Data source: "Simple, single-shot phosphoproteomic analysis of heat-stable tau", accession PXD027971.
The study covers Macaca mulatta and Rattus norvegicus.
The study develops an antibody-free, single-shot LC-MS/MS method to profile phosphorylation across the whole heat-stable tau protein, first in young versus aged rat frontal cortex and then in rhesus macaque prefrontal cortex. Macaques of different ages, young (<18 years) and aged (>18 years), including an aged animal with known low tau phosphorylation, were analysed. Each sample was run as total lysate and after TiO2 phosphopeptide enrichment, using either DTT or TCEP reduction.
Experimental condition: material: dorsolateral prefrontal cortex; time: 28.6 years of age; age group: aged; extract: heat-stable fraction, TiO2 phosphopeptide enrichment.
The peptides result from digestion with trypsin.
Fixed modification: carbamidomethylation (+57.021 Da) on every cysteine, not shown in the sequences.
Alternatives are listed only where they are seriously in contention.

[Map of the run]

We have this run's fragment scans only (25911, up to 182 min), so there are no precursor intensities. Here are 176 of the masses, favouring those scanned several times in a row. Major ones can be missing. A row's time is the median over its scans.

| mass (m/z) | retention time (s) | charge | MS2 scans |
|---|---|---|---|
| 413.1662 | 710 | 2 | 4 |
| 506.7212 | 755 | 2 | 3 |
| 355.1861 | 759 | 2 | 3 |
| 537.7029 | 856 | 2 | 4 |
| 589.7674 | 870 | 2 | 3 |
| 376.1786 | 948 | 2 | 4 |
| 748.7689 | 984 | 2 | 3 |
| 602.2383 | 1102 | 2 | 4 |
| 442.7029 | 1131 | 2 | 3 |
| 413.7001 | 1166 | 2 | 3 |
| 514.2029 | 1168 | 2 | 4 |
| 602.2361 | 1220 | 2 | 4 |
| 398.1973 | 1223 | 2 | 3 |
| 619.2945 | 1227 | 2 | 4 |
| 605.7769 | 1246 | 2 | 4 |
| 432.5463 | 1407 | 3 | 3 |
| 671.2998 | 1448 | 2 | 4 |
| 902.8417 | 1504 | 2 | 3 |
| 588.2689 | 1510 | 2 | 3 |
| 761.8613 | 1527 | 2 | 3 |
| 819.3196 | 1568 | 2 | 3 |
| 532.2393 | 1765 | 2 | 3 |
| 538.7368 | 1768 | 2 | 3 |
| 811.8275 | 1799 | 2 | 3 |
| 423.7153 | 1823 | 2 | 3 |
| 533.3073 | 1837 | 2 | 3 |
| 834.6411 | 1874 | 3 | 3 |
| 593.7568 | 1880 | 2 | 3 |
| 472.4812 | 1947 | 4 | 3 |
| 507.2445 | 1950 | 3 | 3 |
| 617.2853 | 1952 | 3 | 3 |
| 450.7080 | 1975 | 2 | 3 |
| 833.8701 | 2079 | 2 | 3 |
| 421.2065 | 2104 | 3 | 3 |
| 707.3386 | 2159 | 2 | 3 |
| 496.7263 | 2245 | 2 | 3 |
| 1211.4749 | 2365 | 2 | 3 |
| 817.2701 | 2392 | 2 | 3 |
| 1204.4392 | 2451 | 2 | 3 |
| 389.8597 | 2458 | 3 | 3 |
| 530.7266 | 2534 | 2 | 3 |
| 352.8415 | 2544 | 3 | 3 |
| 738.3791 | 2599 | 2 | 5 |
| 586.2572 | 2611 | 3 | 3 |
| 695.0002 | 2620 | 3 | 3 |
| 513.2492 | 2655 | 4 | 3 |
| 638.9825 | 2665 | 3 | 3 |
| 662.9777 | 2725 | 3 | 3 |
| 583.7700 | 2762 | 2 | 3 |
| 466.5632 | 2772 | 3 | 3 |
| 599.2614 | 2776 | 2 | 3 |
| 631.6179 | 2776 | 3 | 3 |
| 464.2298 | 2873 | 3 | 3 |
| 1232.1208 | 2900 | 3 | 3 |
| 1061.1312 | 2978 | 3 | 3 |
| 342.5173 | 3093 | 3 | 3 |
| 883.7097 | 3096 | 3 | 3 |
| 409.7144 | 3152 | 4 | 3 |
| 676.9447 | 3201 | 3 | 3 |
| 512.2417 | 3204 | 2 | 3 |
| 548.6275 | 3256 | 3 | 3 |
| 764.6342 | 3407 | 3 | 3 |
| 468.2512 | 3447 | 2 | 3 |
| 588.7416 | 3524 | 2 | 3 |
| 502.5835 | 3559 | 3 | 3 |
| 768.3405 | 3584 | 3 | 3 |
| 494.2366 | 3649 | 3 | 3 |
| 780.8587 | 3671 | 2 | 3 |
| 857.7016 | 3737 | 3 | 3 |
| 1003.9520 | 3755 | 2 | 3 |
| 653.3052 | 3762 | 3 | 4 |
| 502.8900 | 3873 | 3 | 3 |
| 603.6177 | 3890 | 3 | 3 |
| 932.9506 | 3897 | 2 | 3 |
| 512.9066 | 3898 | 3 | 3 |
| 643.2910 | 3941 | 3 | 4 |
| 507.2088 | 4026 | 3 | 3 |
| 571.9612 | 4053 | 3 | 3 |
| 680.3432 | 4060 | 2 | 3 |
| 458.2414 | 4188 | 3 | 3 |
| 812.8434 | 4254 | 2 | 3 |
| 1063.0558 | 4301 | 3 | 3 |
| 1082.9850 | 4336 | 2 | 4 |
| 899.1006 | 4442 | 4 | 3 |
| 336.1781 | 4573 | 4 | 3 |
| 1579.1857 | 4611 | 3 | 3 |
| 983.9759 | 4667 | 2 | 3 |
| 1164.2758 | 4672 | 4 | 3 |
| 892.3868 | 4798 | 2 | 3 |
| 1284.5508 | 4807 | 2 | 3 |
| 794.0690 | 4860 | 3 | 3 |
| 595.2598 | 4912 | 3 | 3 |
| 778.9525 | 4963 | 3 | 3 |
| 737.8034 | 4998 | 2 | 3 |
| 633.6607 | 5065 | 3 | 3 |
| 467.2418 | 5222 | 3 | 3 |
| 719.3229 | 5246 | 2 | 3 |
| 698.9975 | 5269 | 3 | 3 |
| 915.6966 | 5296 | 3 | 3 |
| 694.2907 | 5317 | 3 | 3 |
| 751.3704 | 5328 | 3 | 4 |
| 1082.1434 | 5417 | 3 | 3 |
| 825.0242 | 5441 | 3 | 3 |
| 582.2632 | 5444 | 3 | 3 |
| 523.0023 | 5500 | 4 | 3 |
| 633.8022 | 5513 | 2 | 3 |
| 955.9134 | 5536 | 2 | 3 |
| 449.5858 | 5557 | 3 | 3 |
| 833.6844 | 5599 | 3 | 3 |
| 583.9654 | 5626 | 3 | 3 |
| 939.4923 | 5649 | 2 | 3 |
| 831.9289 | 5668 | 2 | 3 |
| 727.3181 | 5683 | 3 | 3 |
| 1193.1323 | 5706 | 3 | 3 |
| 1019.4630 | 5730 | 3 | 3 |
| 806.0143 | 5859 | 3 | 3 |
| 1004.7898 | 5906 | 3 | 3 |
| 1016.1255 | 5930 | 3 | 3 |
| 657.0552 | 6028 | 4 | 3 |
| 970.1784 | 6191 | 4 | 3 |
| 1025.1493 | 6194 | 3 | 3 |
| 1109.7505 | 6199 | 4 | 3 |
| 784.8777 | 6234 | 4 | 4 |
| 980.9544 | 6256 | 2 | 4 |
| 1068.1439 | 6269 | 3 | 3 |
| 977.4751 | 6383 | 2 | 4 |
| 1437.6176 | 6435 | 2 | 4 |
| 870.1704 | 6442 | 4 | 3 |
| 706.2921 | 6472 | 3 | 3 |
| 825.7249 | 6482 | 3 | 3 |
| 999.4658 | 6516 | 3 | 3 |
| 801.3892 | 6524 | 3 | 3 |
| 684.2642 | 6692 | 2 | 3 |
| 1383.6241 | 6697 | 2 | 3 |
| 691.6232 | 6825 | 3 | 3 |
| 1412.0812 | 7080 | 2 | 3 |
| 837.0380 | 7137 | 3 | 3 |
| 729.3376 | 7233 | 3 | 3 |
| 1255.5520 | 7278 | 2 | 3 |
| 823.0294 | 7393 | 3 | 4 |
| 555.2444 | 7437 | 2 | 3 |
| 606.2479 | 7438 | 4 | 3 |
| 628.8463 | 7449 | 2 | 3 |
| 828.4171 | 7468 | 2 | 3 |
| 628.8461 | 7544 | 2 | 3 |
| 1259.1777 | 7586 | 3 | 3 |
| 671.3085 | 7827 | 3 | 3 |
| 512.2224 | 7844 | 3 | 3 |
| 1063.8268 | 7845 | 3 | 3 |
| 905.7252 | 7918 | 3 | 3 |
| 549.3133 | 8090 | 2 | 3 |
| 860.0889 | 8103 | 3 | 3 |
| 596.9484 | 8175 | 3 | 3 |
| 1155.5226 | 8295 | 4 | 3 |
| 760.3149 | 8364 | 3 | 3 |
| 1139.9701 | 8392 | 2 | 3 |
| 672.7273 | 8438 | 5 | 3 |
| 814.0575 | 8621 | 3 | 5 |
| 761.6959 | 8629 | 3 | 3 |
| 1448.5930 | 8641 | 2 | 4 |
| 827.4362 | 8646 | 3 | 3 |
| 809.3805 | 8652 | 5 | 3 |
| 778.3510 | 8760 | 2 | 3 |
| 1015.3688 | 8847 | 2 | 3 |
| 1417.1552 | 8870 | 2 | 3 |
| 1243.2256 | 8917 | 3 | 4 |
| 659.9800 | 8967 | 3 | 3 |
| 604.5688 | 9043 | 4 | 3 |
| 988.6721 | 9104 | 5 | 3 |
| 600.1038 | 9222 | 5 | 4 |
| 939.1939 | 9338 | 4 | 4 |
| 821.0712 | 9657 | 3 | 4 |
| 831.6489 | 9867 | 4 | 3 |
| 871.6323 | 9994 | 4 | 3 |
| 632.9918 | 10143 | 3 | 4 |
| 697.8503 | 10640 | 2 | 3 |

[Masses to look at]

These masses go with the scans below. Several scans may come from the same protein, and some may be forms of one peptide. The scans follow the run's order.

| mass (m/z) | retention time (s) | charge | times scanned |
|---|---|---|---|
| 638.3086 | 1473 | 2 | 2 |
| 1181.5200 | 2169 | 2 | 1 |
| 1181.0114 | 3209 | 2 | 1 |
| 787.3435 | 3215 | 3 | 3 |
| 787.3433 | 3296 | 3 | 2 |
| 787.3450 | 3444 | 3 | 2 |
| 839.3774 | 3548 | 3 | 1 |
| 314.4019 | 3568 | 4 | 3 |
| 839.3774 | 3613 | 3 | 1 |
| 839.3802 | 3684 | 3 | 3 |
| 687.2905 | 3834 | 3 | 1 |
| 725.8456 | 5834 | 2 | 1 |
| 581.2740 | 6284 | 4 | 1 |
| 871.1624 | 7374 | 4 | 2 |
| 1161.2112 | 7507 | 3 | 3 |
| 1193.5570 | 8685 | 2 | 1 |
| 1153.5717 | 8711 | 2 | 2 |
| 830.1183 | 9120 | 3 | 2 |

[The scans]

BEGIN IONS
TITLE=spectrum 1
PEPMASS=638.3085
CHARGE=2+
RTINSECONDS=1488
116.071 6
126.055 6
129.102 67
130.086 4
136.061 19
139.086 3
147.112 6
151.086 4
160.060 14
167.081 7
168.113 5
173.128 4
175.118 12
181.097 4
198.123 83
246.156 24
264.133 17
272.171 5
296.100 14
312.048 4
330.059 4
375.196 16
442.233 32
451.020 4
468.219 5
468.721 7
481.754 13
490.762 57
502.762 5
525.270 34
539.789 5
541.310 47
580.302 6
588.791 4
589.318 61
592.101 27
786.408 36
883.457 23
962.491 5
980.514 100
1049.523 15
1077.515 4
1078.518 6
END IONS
First choice: KS(+79.97)PPPAKDEAR
Estimated probability: 0.99
Labelled peaks: 175.118 is y1, 198.123 is b2-H3PO4, 246.156 is y2, 296.100 is b2, 375.196 is y3, 442.233 is y8++, 481.754 is y9-H2O++, 490.762 is y9++, 525.270 is y10-H3PO4++, 589.318 is p-H3PO4++, 786.408 is y7, 883.457 is y8, 962.491 is y9-H2O, 980.514 is y9, 1049.523 is y10-H3PO4

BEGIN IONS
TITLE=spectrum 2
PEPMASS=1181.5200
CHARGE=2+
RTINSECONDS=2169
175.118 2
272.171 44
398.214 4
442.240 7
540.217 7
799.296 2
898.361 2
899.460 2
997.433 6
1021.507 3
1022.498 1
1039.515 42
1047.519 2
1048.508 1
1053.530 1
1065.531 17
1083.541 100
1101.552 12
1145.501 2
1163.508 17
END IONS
First choice: none found

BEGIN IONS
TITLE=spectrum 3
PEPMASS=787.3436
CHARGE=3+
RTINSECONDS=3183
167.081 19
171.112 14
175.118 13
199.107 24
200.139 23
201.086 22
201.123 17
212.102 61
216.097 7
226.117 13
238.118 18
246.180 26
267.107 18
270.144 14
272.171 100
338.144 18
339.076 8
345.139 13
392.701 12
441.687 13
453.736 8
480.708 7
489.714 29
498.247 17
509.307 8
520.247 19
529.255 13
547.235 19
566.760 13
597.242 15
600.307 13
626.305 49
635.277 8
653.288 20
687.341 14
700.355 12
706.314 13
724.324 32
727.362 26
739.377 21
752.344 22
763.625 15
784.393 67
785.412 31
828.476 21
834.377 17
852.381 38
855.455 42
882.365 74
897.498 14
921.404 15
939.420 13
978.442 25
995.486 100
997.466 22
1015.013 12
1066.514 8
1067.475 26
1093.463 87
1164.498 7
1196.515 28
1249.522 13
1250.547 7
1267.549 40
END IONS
First choice: EHASIDAQSGAEAPNPSTSAS(+79.97)PR
Estimated probability: 0.85
Could also be: EHASIDAQSGAEAPNPSTS(+79.97)ASPR (0.10)
Labelled peaks under the best match: 175.118 is y1, 201.086 is int. AE, 201.123 is int. SI, 212.102 is int. PN, 216.097 is int. QS, 267.107 is b2, 272.171 is y2, 338.144 is b3, 345.139 is int. SGAE, 392.701 is y8-H3PO4++, 441.687 is y8++, 489.714 is b10-H2O++, 498.247 is y10-H3PO4++, 520.247 is b5-H2O, 547.235 is y10++, 597.242 is y5, 600.307 is y6-H3PO4, 635.277 is b6-H2O, 653.288 is b6, 687.341 is y7-H3PO4, 706.314 is b7-H2O, 724.324 is b7, 784.393 is y8-H3PO4, 834.377 is b8-H2O, 852.381 is b8, 882.365 is y8, 921.404 is b9-H2O, 939.420 is b9, 995.486 is y10-H3PO4, 1066.514 is y11-H3PO4, 1067.475 is b11, 1093.463 is y10, 1164.498 is y11, 1196.515 is b12, 1267.549 is b13

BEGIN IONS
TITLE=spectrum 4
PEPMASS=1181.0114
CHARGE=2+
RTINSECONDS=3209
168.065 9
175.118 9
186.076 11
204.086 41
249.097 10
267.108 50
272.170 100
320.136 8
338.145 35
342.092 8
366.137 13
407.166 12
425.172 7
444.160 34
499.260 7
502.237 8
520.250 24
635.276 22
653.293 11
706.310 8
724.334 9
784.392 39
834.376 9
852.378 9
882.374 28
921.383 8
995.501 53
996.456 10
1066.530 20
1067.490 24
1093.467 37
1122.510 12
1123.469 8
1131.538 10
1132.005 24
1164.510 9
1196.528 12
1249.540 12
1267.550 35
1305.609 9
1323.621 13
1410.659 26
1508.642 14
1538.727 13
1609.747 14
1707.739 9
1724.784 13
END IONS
First choice: EHASIDAQSGAEAPNPSTSAS(+79.97)PR with an M+1 precursor
Estimated probability: 0.90
Could also be: EHASIDAQSGAEAPNPSTS(+79.97)ASPR with an M+1 precursor (0.05)
Labelled peaks under the best match: 175.118 is y1, 249.097 is b2-H2O, 267.108 is b2, 272.170 is y2, 320.136 is b3-H2O, 338.145 is b3, 407.166 is b4-H2O, 425.172 is b4, 499.260 is y5-H3PO4, 520.250 is b5-H2O, 635.276 is b6-H2O, 653.293 is b6, 706.310 is b7-H2O, 724.334 is b7, 784.392 is y8-H3PO4, 834.376 is b8-H2O, 852.378 is b8, 882.374 is y8, 995.501 is y10-H3PO4, 996.456 is b10, 1066.530 is y11-H3PO4, 1067.490 is b11, 1093.467 is y10, 1131.538 is p-H3PO4++, 1164.510 is y11, 1196.528 is b12, 1249.540 is b13-H2O, 1267.550 is b13, 1323.621 is y14-H3PO4, 1410.659 is y15-H3PO4, 1508.642 is y15, 1538.727 is y16-H3PO4, 1609.747 is y17-H3PO4, 1707.739 is y17, 1724.784 is y18-H3PO4

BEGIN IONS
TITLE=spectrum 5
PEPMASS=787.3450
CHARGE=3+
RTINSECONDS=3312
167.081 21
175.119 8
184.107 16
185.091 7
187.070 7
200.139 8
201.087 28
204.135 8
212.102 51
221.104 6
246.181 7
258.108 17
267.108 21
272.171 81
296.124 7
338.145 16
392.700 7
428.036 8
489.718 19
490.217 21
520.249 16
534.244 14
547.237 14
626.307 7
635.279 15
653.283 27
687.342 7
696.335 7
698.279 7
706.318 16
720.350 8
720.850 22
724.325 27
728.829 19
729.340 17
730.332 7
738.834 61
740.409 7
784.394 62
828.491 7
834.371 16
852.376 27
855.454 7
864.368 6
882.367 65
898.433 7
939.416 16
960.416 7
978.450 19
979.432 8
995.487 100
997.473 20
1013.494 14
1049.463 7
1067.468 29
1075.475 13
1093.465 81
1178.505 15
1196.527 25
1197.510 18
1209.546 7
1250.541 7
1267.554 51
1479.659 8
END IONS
Same precursor as scan 3, but 2 min later. The peaks in common include scan 3's b11, b12, b13, y1, y2, y8, y10 and y10++.
First choice: EHASIDAQSGAEAPNPSTSAS(+79.97)PR
Estimated probability: 0.80
Could also be: EHASIDAQSGAEAPNPSTS(+79.97)ASPR (0.10); EHASIDAQSGAEAPNPST(+79.97)SASPR (0.05)
Labelled peaks under the best match: 167.081 is int. PS-H2O, 175.119 is y1, 184.107 is int. PN-CO, 185.091 is int. PS, 187.070 is int. DA, 201.087 is int. AE, 212.102 is int. PN, 258.108 is int. GAE, 267.108 is b2, 272.171 is y2, 338.145 is b3, 392.700 is y8-H3PO4++, 489.718 is b10-H2O++, 490.217 is b10-NH3++, 520.249 is b5-H2O, 534.244 is b11++, 547.237 is y10++, 635.279 is b6-H2O, 653.283 is b6, 687.342 is y7-H3PO4, 696.335 is a7, 698.279 is y6, 706.318 is b7-H2O, 724.325 is b7, 784.394 is y8-H3PO4, 834.371 is b8-H2O, 852.376 is b8, 864.368 is y8-H2O, 882.367 is y8, 898.433 is y9-H3PO4, 939.416 is b9, 995.487 is y10-H3PO4, 1049.463 is b11-H2O, 1067.468 is b11, 1093.465 is y10, 1178.505 is b12-H2O, 1196.527 is b12, 1250.541 is b13-NH3, 1267.554 is b13

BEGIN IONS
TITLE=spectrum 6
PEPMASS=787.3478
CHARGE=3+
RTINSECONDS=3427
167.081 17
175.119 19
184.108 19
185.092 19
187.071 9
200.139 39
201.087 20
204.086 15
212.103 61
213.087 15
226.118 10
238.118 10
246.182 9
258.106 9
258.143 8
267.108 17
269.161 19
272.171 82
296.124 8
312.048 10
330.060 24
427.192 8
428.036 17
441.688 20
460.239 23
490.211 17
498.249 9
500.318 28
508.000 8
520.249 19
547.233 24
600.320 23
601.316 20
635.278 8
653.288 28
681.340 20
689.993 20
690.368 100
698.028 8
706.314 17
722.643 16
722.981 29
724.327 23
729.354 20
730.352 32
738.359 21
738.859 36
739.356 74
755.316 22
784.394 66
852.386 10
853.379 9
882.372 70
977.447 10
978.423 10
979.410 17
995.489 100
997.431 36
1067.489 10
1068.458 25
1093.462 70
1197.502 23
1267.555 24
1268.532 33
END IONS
The same precursor as scan 3, but 4 min later. Shared peaks include scan 3's b8, b13, y1, y2, y8, y8++, y10 and y10++.
First choice: EHASIDAQSGAEAPNPSTSAS(+79.97)PR
Estimated probability: 0.65
Could also be: EHASIDAQSGAEAPNPSTS(+79.97)ASPR (0.15); EHASIDAQSGAEAPNPST(+79.97)SASPR (0.10)
Labelled peaks under the best match: 167.081 is int. PS-H2O, 175.119 is y1, 184.108 is int. PN-CO, 185.092 is int. PS, 187.071 is int. DA, 201.087 is int. AE, 204.086 is b4-H2O++, 212.103 is int. PN, 258.106 is int. GAE, 267.108 is b2, 272.171 is y2, 441.688 is y8++, 490.211 is b10-NH3++, 498.249 is y10-H3PO4++, 520.249 is b5-H2O, 547.233 is y10++, 635.278 is b6-H2O, 653.288 is b6, 706.314 is b7-H2O, 724.327 is b7, 784.394 is y8-H3PO4, 852.386 is b8, 882.372 is y8, 978.423 is b10-H2O, 979.410 is b10-NH3, 995.489 is y10-H3PO4, 1093.462 is y10, 1267.555 is b13

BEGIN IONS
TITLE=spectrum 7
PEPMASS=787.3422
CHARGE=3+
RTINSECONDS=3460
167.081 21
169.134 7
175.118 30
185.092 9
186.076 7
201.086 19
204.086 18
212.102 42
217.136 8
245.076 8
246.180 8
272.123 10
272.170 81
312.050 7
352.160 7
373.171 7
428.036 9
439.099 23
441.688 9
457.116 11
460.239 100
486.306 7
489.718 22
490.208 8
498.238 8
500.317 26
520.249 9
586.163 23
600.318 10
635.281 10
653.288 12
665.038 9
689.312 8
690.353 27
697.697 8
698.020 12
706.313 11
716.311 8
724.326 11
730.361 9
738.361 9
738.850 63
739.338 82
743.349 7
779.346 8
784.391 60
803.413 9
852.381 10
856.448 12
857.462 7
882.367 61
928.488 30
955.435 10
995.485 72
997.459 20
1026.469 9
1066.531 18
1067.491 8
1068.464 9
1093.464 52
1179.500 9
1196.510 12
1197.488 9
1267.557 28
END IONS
The same precursor as scan 3, but 5 min later. Recurring here: scan 3's b8, b12, b13, y1, y2, y8, y8++ and y10.
First choice: EHASIDAQSGAEAPNPSTSAS(+79.97)PR
Estimated probability: 0.65
Could also be: EHASIDAQSGAEAPNPSTS(+79.97)ASPR (0.10); EHASIDAQSGAEAPNPST(+79.97)SASPR (0.10)
Labelled peaks under the best match: 167.081 is int. PS-H2O, 175.118 is y1, 185.092 is int. PS, 201.086 is int. AE, 204.086 is b4-H2O++, 212.102 is int. PN, 272.123 is int. AEA, 272.170 is y2, 373.171 is int. PSTS, 441.688 is y8++, 489.718 is b10-H2O++, 490.208 is b10-NH3++, 520.249 is b5-H2O, 635.281 is b6-H2O, 653.288 is b6, 706.313 is b7-H2O, 724.326 is b7, 779.346 is b16-H2O++, 784.391 is y8-H3PO4, 852.381 is b8, 882.367 is y8, 995.485 is y10-H3PO4, 1066.531 is y11-H3PO4, 1093.464 is y10, 1179.500 is b12-NH3, 1196.510 is b12, 1267.557 is b13

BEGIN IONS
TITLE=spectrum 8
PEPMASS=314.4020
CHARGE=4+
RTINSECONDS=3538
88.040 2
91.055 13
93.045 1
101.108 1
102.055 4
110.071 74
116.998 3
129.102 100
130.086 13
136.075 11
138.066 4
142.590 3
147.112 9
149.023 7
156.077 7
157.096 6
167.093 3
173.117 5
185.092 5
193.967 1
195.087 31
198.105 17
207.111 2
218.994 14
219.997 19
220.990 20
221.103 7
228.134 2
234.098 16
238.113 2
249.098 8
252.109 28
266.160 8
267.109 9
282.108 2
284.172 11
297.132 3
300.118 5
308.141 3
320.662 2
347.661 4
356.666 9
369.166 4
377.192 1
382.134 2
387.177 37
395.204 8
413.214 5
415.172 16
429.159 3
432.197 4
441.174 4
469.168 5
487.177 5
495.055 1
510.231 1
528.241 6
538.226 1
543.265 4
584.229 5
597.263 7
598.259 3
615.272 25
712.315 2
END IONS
First choice: HGGYKPSDEHK
Estimated probability: 0.99
Labelled peaks: 88.040 is imm. D, 101.108 is imm. K, 102.055 is imm. E, 110.071 is imm. H, 129.102 is y1-H2O, 130.086 is y1-NH3, 136.075 is imm. Y, 142.590 is y2++, 147.112 is y1, 157.096 is int. PS-CO, 167.093 is a2, 185.092 is int. PS, 195.087 is b2, 198.105 is y3-H2O++, 207.111 is y3++, 234.098 is b3-H2O, 238.113 is y6+++, 249.098 is int. EH-H2O, 252.109 is b3, 266.160 is y2-H2O, 267.109 is int. EH, 282.108 is int. PSD-H2O, 284.172 is y2, 300.118 is int. PSD, 308.141 is y5++, 320.662 is b6++, 347.661 is y6-H2O++, 356.666 is y6++, 382.134 is int. DEH, 387.177 is a4, 395.204 is y3-H2O, 413.214 is y3, 415.172 is b4, 429.159 is int. PSDE, 469.168 is int. SDEH, 510.231 is y4-H2O, 528.241 is y4, 543.265 is b5, 597.263 is y5-H2O, 615.272 is y5

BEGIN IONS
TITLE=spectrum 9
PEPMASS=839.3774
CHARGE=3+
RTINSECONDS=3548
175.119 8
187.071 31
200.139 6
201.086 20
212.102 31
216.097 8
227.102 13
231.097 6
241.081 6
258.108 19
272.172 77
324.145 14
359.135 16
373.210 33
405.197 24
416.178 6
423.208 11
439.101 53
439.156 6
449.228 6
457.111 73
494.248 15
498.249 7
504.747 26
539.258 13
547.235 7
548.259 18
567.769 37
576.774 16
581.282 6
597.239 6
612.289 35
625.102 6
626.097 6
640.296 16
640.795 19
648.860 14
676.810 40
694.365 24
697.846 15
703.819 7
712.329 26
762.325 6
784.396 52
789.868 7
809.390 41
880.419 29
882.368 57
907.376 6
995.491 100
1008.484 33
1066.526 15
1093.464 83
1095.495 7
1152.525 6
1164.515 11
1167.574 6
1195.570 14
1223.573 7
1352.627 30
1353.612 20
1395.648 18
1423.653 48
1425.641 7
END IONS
Against scan 3, this peptide measures about 156.10 Da heavier. Shared peaks include scan 3's y1, y2, y5, y8, y10, y10++ and y11. Shifted by that mass: that scan's b2 to 423.208 (b3 here), b3 to 494.248 (b4 here), b6 to 809.390 (b7 here), b7 to 880.419 (b8 here), b8 to 1008.484 (b9 here).
First choice: REHASIDAQSGAEAPNPSTSAS(+79.97)PR
Estimated probability: 0.85
Could also be: REHASIDAQSGAEAPNPSTS(+79.97)ASPR (0.10)
Labelled peaks under the best match: 175.119 is y1, 187.071 is int. DA, 201.086 is int. AE, 212.102 is int. PN, 216.097 is int. QS, 258.108 is int. GAE, 272.172 is y2, 405.197 is b7++, 423.208 is b3, 494.248 is b4, 498.249 is y10-H3PO4++, 504.747 is b9++, 539.258 is b10-H2O++, 547.235 is y10++, 548.259 is b10++, 567.769 is b11-H2O++, 576.774 is b11++, 581.282 is b5, 597.239 is y5, 612.289 is b12++, 676.810 is b13++, 694.365 is b6, 703.819 is b14-NH3++, 712.329 is b14++, 784.396 is y8-H3PO4, 809.390 is b7, 880.419 is b8, 882.368 is y8, 995.491 is y10-H3PO4, 1008.484 is b9, 1066.526 is y11-H3PO4, 1093.464 is y10, 1152.525 is b11, 1164.515 is y11, 1195.570 is y12-H3PO4, 1223.573 is b12, 1352.627 is b13, 1423.653 is b14

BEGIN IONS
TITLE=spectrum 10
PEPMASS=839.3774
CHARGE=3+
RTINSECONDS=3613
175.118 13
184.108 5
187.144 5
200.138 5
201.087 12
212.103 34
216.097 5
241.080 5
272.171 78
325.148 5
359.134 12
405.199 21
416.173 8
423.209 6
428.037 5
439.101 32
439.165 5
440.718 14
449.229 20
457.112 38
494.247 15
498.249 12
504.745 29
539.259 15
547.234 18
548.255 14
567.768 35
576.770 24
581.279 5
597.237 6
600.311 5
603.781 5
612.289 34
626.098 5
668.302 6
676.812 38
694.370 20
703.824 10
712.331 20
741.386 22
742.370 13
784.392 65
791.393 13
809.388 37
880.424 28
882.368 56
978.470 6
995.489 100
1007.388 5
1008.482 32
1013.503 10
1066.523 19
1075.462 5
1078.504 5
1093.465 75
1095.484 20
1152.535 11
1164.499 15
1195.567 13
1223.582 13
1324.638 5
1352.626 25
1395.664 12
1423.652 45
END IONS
The same precursor as scan 9. Recurring here: that scan's b14++, y1, y2, y5, y8, y10, y10++ and y11.
First choice: REHASIDAQSGAEAPNPSTSAS(+79.97)PR
Estimated probability: 0.95
Labelled peaks: 175.118 is y1, 184.108 is int. PN-CO, 201.087 is int. AE, 212.103 is int. PN, 216.097 is int. QS, 272.171 is y2, 405.199 is b7++, 423.209 is b3, 439.165 is y3, 440.718 is b8++, 494.247 is b4, 498.249 is y10-H3PO4++, 504.745 is b9++, 539.259 is b10-H2O++, 547.234 is y10++, 548.255 is b10++, 567.768 is b11-H2O++, 576.770 is b11++, 581.279 is b5, 597.237 is y5, 600.311 is y6-H3PO4, 603.781 is b12-NH3++, 612.289 is b12++, 668.302 is b13-NH3++, 676.812 is b13++, 703.824 is b14-NH3++, 712.331 is b14++, 784.392 is y8-H3PO4, 809.388 is b7, 880.424 is b8, 882.368 is y8, 995.489 is y10-H3PO4, 1008.482 is b9, 1066.523 is y11-H3PO4, 1075.462 is y10-H2O, 1093.465 is y10, 1152.535 is b11, 1164.499 is y11, 1195.567 is y12-H3PO4, 1223.582 is b12, 1352.626 is b13, 1395.664 is a14, 1423.652 is b14

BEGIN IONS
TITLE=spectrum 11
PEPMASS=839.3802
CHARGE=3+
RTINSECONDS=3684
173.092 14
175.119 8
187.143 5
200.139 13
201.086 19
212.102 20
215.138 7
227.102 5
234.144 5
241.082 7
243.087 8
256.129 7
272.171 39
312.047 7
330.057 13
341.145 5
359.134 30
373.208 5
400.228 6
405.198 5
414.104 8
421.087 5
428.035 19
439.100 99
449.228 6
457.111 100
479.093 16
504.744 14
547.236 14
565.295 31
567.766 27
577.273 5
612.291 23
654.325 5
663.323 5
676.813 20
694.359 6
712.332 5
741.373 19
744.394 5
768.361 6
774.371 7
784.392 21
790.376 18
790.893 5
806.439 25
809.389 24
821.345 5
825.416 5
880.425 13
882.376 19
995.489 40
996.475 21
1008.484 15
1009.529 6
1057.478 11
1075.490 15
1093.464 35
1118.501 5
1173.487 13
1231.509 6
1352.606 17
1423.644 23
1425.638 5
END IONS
The same precursor as scan 9, but 2 min later. The peaks in common include that scan's b13++, b14, b14++, y1, y2, y8, y10 and y10++.
First choice: REHASIDAQSGAEAPNPSTSAS(+79.97)PR
Estimated probability: 0.65
Could also be: REHASIDAQSGAEAPNPSTS(+79.97)ASPR (0.10); REHASIDAQSGAEAPNPST(+79.97)SASPR (0.05); REHASIDAQSGAEAPNPS(+79.97)TSASPR (0.05)
Labelled peaks under the best match: 175.119 is y1, 272.171 is y2, 405.198 is b7++, 504.744 is b9++, 547.236 is y10++, 567.766 is b11-H2O++, 612.291 is b12++, 676.813 is b13++, 694.359 is b6, 712.332 is b14++, 784.392 is y8-H3PO4, 809.389 is b7, 880.425 is b8, 882.376 is y8, 995.489 is y10-H3PO4, 1008.484 is b9, 1093.464 is y10, 1352.606 is b13, 1423.644 is b14

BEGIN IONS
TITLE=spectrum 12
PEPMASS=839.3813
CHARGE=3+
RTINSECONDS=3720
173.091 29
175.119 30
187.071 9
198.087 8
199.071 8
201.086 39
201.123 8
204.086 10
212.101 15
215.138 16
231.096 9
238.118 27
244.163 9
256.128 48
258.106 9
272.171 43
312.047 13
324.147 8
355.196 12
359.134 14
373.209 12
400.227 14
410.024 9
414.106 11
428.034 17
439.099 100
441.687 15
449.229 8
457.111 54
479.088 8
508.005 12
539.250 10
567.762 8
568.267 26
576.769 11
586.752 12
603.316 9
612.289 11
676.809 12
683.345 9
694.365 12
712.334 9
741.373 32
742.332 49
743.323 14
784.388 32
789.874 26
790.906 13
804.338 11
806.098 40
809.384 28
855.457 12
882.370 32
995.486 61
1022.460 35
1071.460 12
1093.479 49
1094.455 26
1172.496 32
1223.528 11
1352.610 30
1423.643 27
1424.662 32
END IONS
Same precursor as scan 9, but 3 min later. The peaks in common include scan 9's b13, b13++, b14, b14++, y1, y2, y8 and y10.
First choice: REHASIDAQSGAEAPNPSTSAS(+79.97)PR
Estimated probability: 0.65
Could also be: REHASIDAQSGAEAPNPSTS(+79.97)ASPR (0.10); REHASIDAQSGAEAPNPST(+79.97)SASPR (0.05)
Labelled peaks under the best match: 175.119 is y1, 258.106 is int. GAE, 272.171 is y2, 441.687 is y8++, 539.250 is b10-H2O++, 567.762 is b11-H2O++, 568.267 is b11-NH3++, 576.769 is b11++, 612.289 is b12++, 676.809 is b13++, 694.365 is b6, 712.334 is b14++, 784.388 is y8-H3PO4, 809.384 is b7, 882.370 is y8, 995.486 is y10-H3PO4, 1093.479 is y10, 1352.610 is b13, 1423.643 is b14

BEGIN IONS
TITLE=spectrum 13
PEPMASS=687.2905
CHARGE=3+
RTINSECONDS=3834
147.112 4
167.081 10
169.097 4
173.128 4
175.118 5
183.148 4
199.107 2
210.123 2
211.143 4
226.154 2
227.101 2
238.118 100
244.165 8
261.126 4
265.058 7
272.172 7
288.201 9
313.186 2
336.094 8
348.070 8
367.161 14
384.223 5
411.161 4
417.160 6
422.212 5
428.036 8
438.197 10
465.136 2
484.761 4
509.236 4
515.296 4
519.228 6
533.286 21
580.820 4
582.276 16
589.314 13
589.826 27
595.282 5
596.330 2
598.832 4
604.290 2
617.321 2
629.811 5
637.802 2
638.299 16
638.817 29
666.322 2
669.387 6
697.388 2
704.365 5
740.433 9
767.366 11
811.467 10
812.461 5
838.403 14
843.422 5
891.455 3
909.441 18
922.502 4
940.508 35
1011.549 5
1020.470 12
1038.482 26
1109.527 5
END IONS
First choice: unidentified

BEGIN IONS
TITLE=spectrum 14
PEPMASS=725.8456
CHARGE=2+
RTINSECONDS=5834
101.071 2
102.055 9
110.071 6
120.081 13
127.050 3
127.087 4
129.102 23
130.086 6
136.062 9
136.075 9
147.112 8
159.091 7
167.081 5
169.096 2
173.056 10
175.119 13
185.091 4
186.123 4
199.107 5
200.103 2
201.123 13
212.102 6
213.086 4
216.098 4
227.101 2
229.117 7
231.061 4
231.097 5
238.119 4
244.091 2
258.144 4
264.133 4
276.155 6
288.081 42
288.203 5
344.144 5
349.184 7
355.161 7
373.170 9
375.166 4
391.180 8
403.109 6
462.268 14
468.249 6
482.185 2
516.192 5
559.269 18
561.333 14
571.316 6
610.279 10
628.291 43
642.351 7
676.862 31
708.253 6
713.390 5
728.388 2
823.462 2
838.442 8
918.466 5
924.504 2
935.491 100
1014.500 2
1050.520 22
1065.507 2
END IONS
First choice: GDDLDPNYVLSSR
Estimated probability: 0.99
Labelled peaks: 136.075 is imm. Y, 173.056 is b2, 175.119 is y1, 185.091 is int. DP-CO, 201.123 is int. LS, 212.102 is int. PN, 213.086 is int. DP, 229.117 is int. DL, 231.061 is int. DD, 288.081 is b3, 344.144 is int. DDL, 349.184 is y3, 375.166 is int. PNY, 462.268 is y4, 468.249 is y8++, 516.192 is b5, 561.333 is y5, 838.442 is y7, 918.466 is y8-NH3, 935.491 is y8, 1050.520 is y9

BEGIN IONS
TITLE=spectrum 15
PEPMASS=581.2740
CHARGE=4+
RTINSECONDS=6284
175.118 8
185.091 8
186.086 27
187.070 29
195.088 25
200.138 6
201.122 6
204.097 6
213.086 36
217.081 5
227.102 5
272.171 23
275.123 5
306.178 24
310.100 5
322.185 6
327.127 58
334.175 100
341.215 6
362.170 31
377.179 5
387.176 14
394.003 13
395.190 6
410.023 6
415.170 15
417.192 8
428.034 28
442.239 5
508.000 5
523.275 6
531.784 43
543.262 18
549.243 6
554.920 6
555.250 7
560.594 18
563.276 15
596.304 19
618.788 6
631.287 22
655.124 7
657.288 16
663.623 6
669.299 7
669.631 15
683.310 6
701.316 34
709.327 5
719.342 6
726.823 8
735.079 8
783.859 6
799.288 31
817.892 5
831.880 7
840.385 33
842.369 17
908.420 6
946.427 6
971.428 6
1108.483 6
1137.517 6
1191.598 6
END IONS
Against scan 8, the neutral mass is about 1067.49 Da heavier. The peaks in common include scan 8's b2, b4 and b5.
First choice: HGGYKPSDEHKTDLNPDNLQG
Estimated probability: 0.99
Labelled peaks: 186.086 is y2-H2O, 187.070 is y2-NH3, 195.088 is b2, 204.097 is y2, 327.127 is int. NPD, 387.176 is a4, 415.170 is b4, 543.262 is b5, 560.594 is b15+++, 618.788 is b11++, 631.287 is b17+++, 669.299 is b18+++, 669.631 is b18+++ 13C, 726.823 is b13++, 831.880 is b15-NH3++, 840.385 is b15++, 842.369 is b8, 946.427 is b17++, 1108.483 is b10

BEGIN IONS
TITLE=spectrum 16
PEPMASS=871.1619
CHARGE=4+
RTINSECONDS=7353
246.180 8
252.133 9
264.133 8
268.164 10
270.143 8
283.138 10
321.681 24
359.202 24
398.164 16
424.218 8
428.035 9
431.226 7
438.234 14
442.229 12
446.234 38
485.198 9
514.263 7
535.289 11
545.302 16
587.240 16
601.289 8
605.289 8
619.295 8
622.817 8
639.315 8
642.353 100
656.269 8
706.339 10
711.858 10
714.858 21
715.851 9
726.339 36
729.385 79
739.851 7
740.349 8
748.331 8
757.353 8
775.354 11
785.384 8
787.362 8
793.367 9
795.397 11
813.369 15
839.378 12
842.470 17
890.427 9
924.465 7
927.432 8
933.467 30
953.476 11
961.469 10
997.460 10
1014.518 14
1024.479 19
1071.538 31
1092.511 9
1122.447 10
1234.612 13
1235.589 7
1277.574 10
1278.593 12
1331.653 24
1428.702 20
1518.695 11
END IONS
First choice: SSPGLYTSPGQDSLQPTAVS(+79.97)PPYGGDISPVSPSR
Estimated probability: 0.80
Could also be: SSPGLYTSPGQDSLQPT(+79.97)AVSPPYGGDISPVSPSR (0.15)
Labelled peaks under the best match: 252.133 is int. PTA-H2O, 268.164 is int. PGL, 270.143 is int. PTA, 283.138 is int. PGQ, 321.681 is y6++, 359.202 is y3, 398.164 is int. PGQD, 424.218 is b5-H2O, 431.226 is int. PGLY, 442.229 is b5, 446.234 is y4, 485.198 is int. PGQDS, 545.302 is y5, 587.240 is int. PPYGGD, 605.289 is b6, 642.353 is y6, 706.339 is b7, 714.858 is y14++, 729.385 is y7, 775.354 is b8-H2O, 793.367 is b8, 839.378 is y16-NH3++, 842.470 is y8, 890.427 is b9, 933.467 is y19-H3PO4++, 1014.518 is y10, 1071.538 is y11, 1234.612 is y12, 1331.653 is y13, 1428.702 is y14, 1518.695 is b15

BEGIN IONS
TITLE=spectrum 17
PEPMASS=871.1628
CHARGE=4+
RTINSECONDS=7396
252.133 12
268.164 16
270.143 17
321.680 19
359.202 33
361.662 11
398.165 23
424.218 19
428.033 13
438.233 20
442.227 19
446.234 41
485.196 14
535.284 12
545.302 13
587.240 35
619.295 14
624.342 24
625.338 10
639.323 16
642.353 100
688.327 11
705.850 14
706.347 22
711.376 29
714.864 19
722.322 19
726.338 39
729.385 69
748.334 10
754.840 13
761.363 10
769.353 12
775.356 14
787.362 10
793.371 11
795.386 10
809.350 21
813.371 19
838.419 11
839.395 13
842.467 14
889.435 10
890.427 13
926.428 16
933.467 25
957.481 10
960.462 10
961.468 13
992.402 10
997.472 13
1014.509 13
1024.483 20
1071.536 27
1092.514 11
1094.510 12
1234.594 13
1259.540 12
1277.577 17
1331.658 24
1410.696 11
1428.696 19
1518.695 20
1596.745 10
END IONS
First choice: SSPGLYTSPGQDSLQPTAVS(+79.97)PPYGGDISPVSPSR
Estimated probability: 0.85
Could also be: SSPGLYTSPGQDSLQPT(+79.97)AVSPPYGGDISPVSPSR (0.15)
Labelled peaks under the best match: 252.133 is int. PTA-H2O, 268.164 is int. PGL, 270.143 is int. PTA, 321.680 is y6++, 359.202 is y3, 398.165 is int. PGQD, 424.218 is b5-H2O, 442.227 is b5, 446.234 is y4, 485.196 is int. PGQDS, 545.302 is y5, 587.240 is int. PPYGGD, 624.342 is y6-H2O, 625.338 is y6-NH3, 642.353 is y6, 688.327 is b7-H2O, 705.850 is y14-H2O++, 706.347 is b7, 711.376 is y7-H2O, 714.864 is y14++, 729.385 is y7, 775.356 is b8-H2O, 793.371 is b8, 842.467 is y8, 890.427 is b9, 933.467 is y19-H3PO4++, 957.481 is y9, 997.472 is y10-NH3, 1014.509 is y10, 1071.536 is y11, 1094.510 is y21-NH3++, 1234.594 is y12, 1259.540 is b13-H2O, 1277.577 is b13, 1331.658 is y13, 1410.696 is y14-H2O, 1428.696 is y14, 1518.695 is b15, 1596.745 is y31-H2O++

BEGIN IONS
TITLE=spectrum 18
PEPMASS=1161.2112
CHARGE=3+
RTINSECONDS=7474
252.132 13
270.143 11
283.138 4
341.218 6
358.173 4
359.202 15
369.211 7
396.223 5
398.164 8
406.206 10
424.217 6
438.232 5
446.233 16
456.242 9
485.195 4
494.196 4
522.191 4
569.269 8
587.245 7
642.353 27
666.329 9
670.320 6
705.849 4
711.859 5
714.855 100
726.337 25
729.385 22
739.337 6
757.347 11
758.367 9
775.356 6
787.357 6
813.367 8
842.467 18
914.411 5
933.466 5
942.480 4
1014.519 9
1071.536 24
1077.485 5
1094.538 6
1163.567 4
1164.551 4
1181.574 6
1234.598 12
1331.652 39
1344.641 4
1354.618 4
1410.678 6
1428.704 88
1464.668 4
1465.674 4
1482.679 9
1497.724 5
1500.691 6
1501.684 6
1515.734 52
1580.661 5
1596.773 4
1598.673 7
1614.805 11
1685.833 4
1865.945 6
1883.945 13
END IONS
The same neutral mass as scan 17, in a different charge state. A modification may sit on another residue here, which would move the fragments between the two sites. Recurring here: scan 17's y7, y8, y10, y11, y12, y13, y14 and y14++.
First choice: SS(+79.97)PGLYTSPGQDSLQPTAVSPPYGGDISPVSPSR
Estimated probability: 0.65
Could also be: S(+79.97)SPGLYTSPGQDSLQPTAVSPPYGGDISPVSPSR (0.20)
Labelled peaks under the best match: 252.132 is int. PTA-H2O, 270.143 is int. PTA, 283.138 is int. PGQ, 358.173 is int. PPY, 359.202 is y3, 369.211 is int. PTAV, 398.164 is int. PGQD, 424.217 is b5-H3PO4, 446.233 is y4, 456.242 is int. PTAVS, 485.195 is int. PGQDS, 494.196 is a5, 522.191 is b5, 587.245 is int. PPYGGD, 642.353 is y6, 666.329 is y13++, 705.849 is y14-H2O++, 714.855 is y14++, 729.385 is y7, 758.367 is y15++, 775.356 is b8-H3PO4, 842.467 is y8, 933.466 is y19-H2O++, 942.480 is y19++, 1014.519 is y10, 1071.536 is y11, 1234.598 is y12, 1331.652 is y13, 1428.704 is y14, 1497.724 is y15-H2O, 1500.691 is b15-H3PO4, 1501.684 is b15-H3PO4 13C, 1515.734 is y15, 1580.661 is b15-H2O, 1598.673 is b15, 1614.805 is y16, 1685.833 is y17, 1883.945 is y19

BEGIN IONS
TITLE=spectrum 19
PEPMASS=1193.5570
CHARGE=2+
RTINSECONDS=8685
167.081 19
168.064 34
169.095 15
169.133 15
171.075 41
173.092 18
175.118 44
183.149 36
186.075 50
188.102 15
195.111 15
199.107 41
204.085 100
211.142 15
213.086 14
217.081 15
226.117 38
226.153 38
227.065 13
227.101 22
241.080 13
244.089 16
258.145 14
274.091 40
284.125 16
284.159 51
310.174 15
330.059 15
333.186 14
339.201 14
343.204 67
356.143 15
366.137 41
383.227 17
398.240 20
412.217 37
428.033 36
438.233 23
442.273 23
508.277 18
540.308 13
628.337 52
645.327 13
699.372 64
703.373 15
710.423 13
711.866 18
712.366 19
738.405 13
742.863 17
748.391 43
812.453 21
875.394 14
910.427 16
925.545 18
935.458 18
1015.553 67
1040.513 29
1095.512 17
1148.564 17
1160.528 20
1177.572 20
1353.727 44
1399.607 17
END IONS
First choice: TALPT(+79.97)SGS(+79.97)SAGELELLAGEVPAR
Estimated probability: 0.15
Could also be: TALPTS(+79.97)GS(+79.97)SAGELELLAGEVPAR (0.15); TALPTS(+79.97)GSS(+79.97)AGELELLAGEVPAR (0.10); TALPT(+79.97)SGSS(+79.97)AGELELLAGEVPAR (0.10)
Labelled peaks under the best match: 173.092 is b2, 175.118 is y1, 343.204 is y3, 383.227 is b4, 442.273 is y4, 628.337 is y6, 699.372 is y7, 812.453 is y8, 925.545 is y9, 1353.727 is y13

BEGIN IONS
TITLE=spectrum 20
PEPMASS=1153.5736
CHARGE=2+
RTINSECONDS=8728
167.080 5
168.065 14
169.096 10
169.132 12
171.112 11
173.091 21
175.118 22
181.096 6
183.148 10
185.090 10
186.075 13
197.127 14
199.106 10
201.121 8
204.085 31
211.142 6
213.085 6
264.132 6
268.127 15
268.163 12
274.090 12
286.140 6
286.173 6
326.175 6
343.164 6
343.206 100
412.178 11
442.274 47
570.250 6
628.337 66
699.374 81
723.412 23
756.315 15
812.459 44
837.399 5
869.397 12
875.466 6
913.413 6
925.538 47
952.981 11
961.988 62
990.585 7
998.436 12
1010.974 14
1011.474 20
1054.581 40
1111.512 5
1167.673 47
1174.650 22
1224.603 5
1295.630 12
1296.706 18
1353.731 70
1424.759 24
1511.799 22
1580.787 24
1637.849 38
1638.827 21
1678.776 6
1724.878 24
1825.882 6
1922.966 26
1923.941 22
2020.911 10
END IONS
First choice: TALPTSGS(+79.97)SAGELELLAGEVPAR
Estimated probability: 0.90
Could also be: TALPTS(+79.97)GSSAGELELLAGEVPAR (0.05)
Labelled peaks under the best match: 169.096 is int. PA, 169.132 is int. VP-CO, 171.112 is int. PT-CO, 173.091 is b2, 175.118 is y1, 181.096 is int. PT-H2O, 183.148 is int. LP-CO, 197.127 is int. VP, 199.106 is int. PT, 211.142 is int. LP, 268.127 is int. PTS-H2O, 268.163 is b3-H2O, 286.140 is int. PTS, 286.173 is b3, 326.175 is y3-NH3, 343.206 is y3, 442.274 is y4, 699.374 is y7, 812.459 is y8, 925.538 is y9, 961.988 is y20-H3PO4++, 1010.974 is y20++, 1011.474 is y20++ 13C, 1054.581 is y10, 1167.673 is y11, 1296.706 is y12, 1353.731 is y13, 1424.759 is y14, 1511.799 is y15, 1580.787 is b17-H3PO4, 1678.776 is b17, 1724.878 is y18-H3PO4, 1922.966 is y20-H3PO4

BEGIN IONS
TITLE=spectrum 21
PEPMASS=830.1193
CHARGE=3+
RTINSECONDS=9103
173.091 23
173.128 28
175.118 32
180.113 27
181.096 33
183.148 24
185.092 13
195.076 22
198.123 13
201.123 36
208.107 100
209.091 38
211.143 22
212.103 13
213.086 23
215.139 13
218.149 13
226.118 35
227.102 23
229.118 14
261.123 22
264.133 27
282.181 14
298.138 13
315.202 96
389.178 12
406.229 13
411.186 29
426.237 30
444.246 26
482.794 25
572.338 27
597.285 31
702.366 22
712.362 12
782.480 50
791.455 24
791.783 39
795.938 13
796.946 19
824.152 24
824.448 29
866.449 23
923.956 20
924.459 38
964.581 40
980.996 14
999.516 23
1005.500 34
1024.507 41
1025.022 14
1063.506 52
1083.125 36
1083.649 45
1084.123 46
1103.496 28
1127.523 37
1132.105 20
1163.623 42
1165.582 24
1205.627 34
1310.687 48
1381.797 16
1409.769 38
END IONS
First choice: QPPYQLRPSLFVLS(+79.97)PIKEPAK
Estimated probability: 0.90
Labelled peaks: 183.148 is int. PI-CO, 185.092 is int. PS, 198.123 is a2, 201.123 is y2-NH3, 208.107 is b2-H2O, 209.091 is b2-NH3, 211.143 is int. PI, 218.149 is y2, 226.118 is b2, 227.102 is int. EP, 261.123 is int. PY, 298.138 is int. EPA, 315.202 is y3, 389.178 is int. PYQ, 426.237 is y4-H2O, 444.246 is y4, 482.794 is y9-H3PO4++, 572.338 is y5, 782.480 is y7, 824.448 is p-NH3+++, 866.449 is b7-NH3, 964.581 is y9-H3PO4, 1083.125 is y19-H3PO4++, 1132.105 is y19++, 1163.623 is b10-NH3, 1310.687 is b11-NH3, 1409.769 is b12-NH3

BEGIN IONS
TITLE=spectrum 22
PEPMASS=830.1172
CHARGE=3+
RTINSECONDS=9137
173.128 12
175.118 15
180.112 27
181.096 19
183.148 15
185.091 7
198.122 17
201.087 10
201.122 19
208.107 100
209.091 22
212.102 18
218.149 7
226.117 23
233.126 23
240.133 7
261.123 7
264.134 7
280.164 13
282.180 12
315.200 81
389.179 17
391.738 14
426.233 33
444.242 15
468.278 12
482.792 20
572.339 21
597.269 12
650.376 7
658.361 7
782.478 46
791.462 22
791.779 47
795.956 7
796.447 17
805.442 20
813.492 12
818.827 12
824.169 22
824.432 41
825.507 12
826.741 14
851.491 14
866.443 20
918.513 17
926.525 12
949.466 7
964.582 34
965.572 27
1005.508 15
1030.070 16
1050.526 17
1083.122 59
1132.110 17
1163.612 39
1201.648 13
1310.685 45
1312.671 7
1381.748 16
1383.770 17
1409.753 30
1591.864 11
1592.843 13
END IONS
The same precursor as scan 21. Shared peaks include that scan's b2, y2, y3, y4, y5, y7 and y19++.
First choice: QPPYQLRPSLFVLS(+79.97)PIKEPAK
Estimated probability: 0.90
Labelled peaks: 185.091 is int. PS, 198.122 is a2, 201.122 is y2-NH3, 208.107 is b2-H2O, 209.091 is b2-NH3, 218.149 is y2, 226.117 is b2, 233.126 is int. PY-CO, 261.123 is int. PY, 315.200 is y3, 389.179 is int. PYQ, 391.738 is y7++, 426.233 is y4-H2O, 444.242 is y4, 468.278 is int. PIKE, 482.792 is y9-H3PO4++, 572.339 is y5, 597.269 is b5-NH3, 658.361 is int. PYQLR, 782.478 is y7, 824.432 is p-NH3+++, 851.491 is y8-H3PO4, 866.443 is b7-NH3, 949.466 is y8, 964.582 is y9-H3PO4, 1050.526 is b9-NH3, 1083.122 is y19-H3PO4++, 1132.110 is y19++, 1163.612 is b10-NH3, 1310.685 is b11-NH3, 1409.753 is b12-NH3

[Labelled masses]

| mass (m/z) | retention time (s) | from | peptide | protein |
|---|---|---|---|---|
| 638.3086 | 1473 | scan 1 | KS(+79.97)PPPAKDEAR | SIRT2 |
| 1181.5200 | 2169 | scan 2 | unassigned | - |
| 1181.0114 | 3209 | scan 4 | EHASIDAQSGAEAPNPSTSAS(+79.97)PR with an M+1 precursor (site uncertain) | SIRT2 |
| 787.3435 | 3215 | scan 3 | EHASIDAQSGAEAPNPSTSAS(+79.97)PR (site uncertain) | SIRT2 |
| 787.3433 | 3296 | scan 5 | EHASIDAQSGAEAPNPSTSAS(+79.97)PR (site uncertain) | SIRT2 |
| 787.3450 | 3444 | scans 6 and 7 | EHASIDAQSGAEAPNPSTSAS(+79.97)PR (site uncertain) | SIRT2 |
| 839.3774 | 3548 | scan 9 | REHASIDAQSGAEAPNPSTSAS(+79.97)PR (site uncertain) | SIRT2 |
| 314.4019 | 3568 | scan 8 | HGGYKPSDEHK | CKB |
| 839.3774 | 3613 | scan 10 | REHASIDAQSGAEAPNPSTSAS(+79.97)PR | SIRT2 |
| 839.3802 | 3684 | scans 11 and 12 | REHASIDAQSGAEAPNPSTSAS(+79.97)PR (site uncertain) | SIRT2 |
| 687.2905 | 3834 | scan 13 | unassigned | - |
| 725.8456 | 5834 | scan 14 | GDDLDPNYVLSSR | CKB (or a close relative) |
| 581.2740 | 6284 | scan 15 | HGGYKPSDEHKTDLNPDNLQG | CKB |
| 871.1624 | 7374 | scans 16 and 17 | SSPGLYTSPGQDSLQPTAVS(+79.97)PPYGGDISPVSPSR (site uncertain) | Synaptopodin (G7MVM7) |
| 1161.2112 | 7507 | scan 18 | SS(+79.97)PGLYTSPGQDSLQPTAVSPPYGGDISPVSPSR (site uncertain) | Synaptopodin (G7MVM7) |
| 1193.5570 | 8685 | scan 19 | TALPT(+79.97)SGS(+79.97)SAGELELLAGEVPAR (only a guess) | EPN1, if the peptide is right |
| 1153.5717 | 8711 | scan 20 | TALPTSGS(+79.97)SAGELELLAGEVPAR (site uncertain) | EPN1 |
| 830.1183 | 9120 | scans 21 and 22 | QPPYQLRPSLFVLS(+79.97)PIKEPAK | Synaptopodin (G7MVM7) |

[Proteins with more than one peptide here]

- Scans 1, 3, 4, 5, 6, 7, 9, 10, 11 and 12: 3 peptides of NAD-dependent protein deacetylase (SIRT2, H9YXU3). These scans cover residues 347-381 of its 389 residues.
- Scans 8, 14 and 15: 3 peptides of Creatine kinase B-type (CKB, A0A1D5RHN0). These scans cover residues 109-142 of its 393 residues. 1 of the peptides could also come from a close relative.
- Scans 16, 17, 18, 21 and 22: 2 peptides of Synaptopodin (EGK_17028, G7MVM7). These scans cover residues 806-826 and 863-896 of its 929 residues.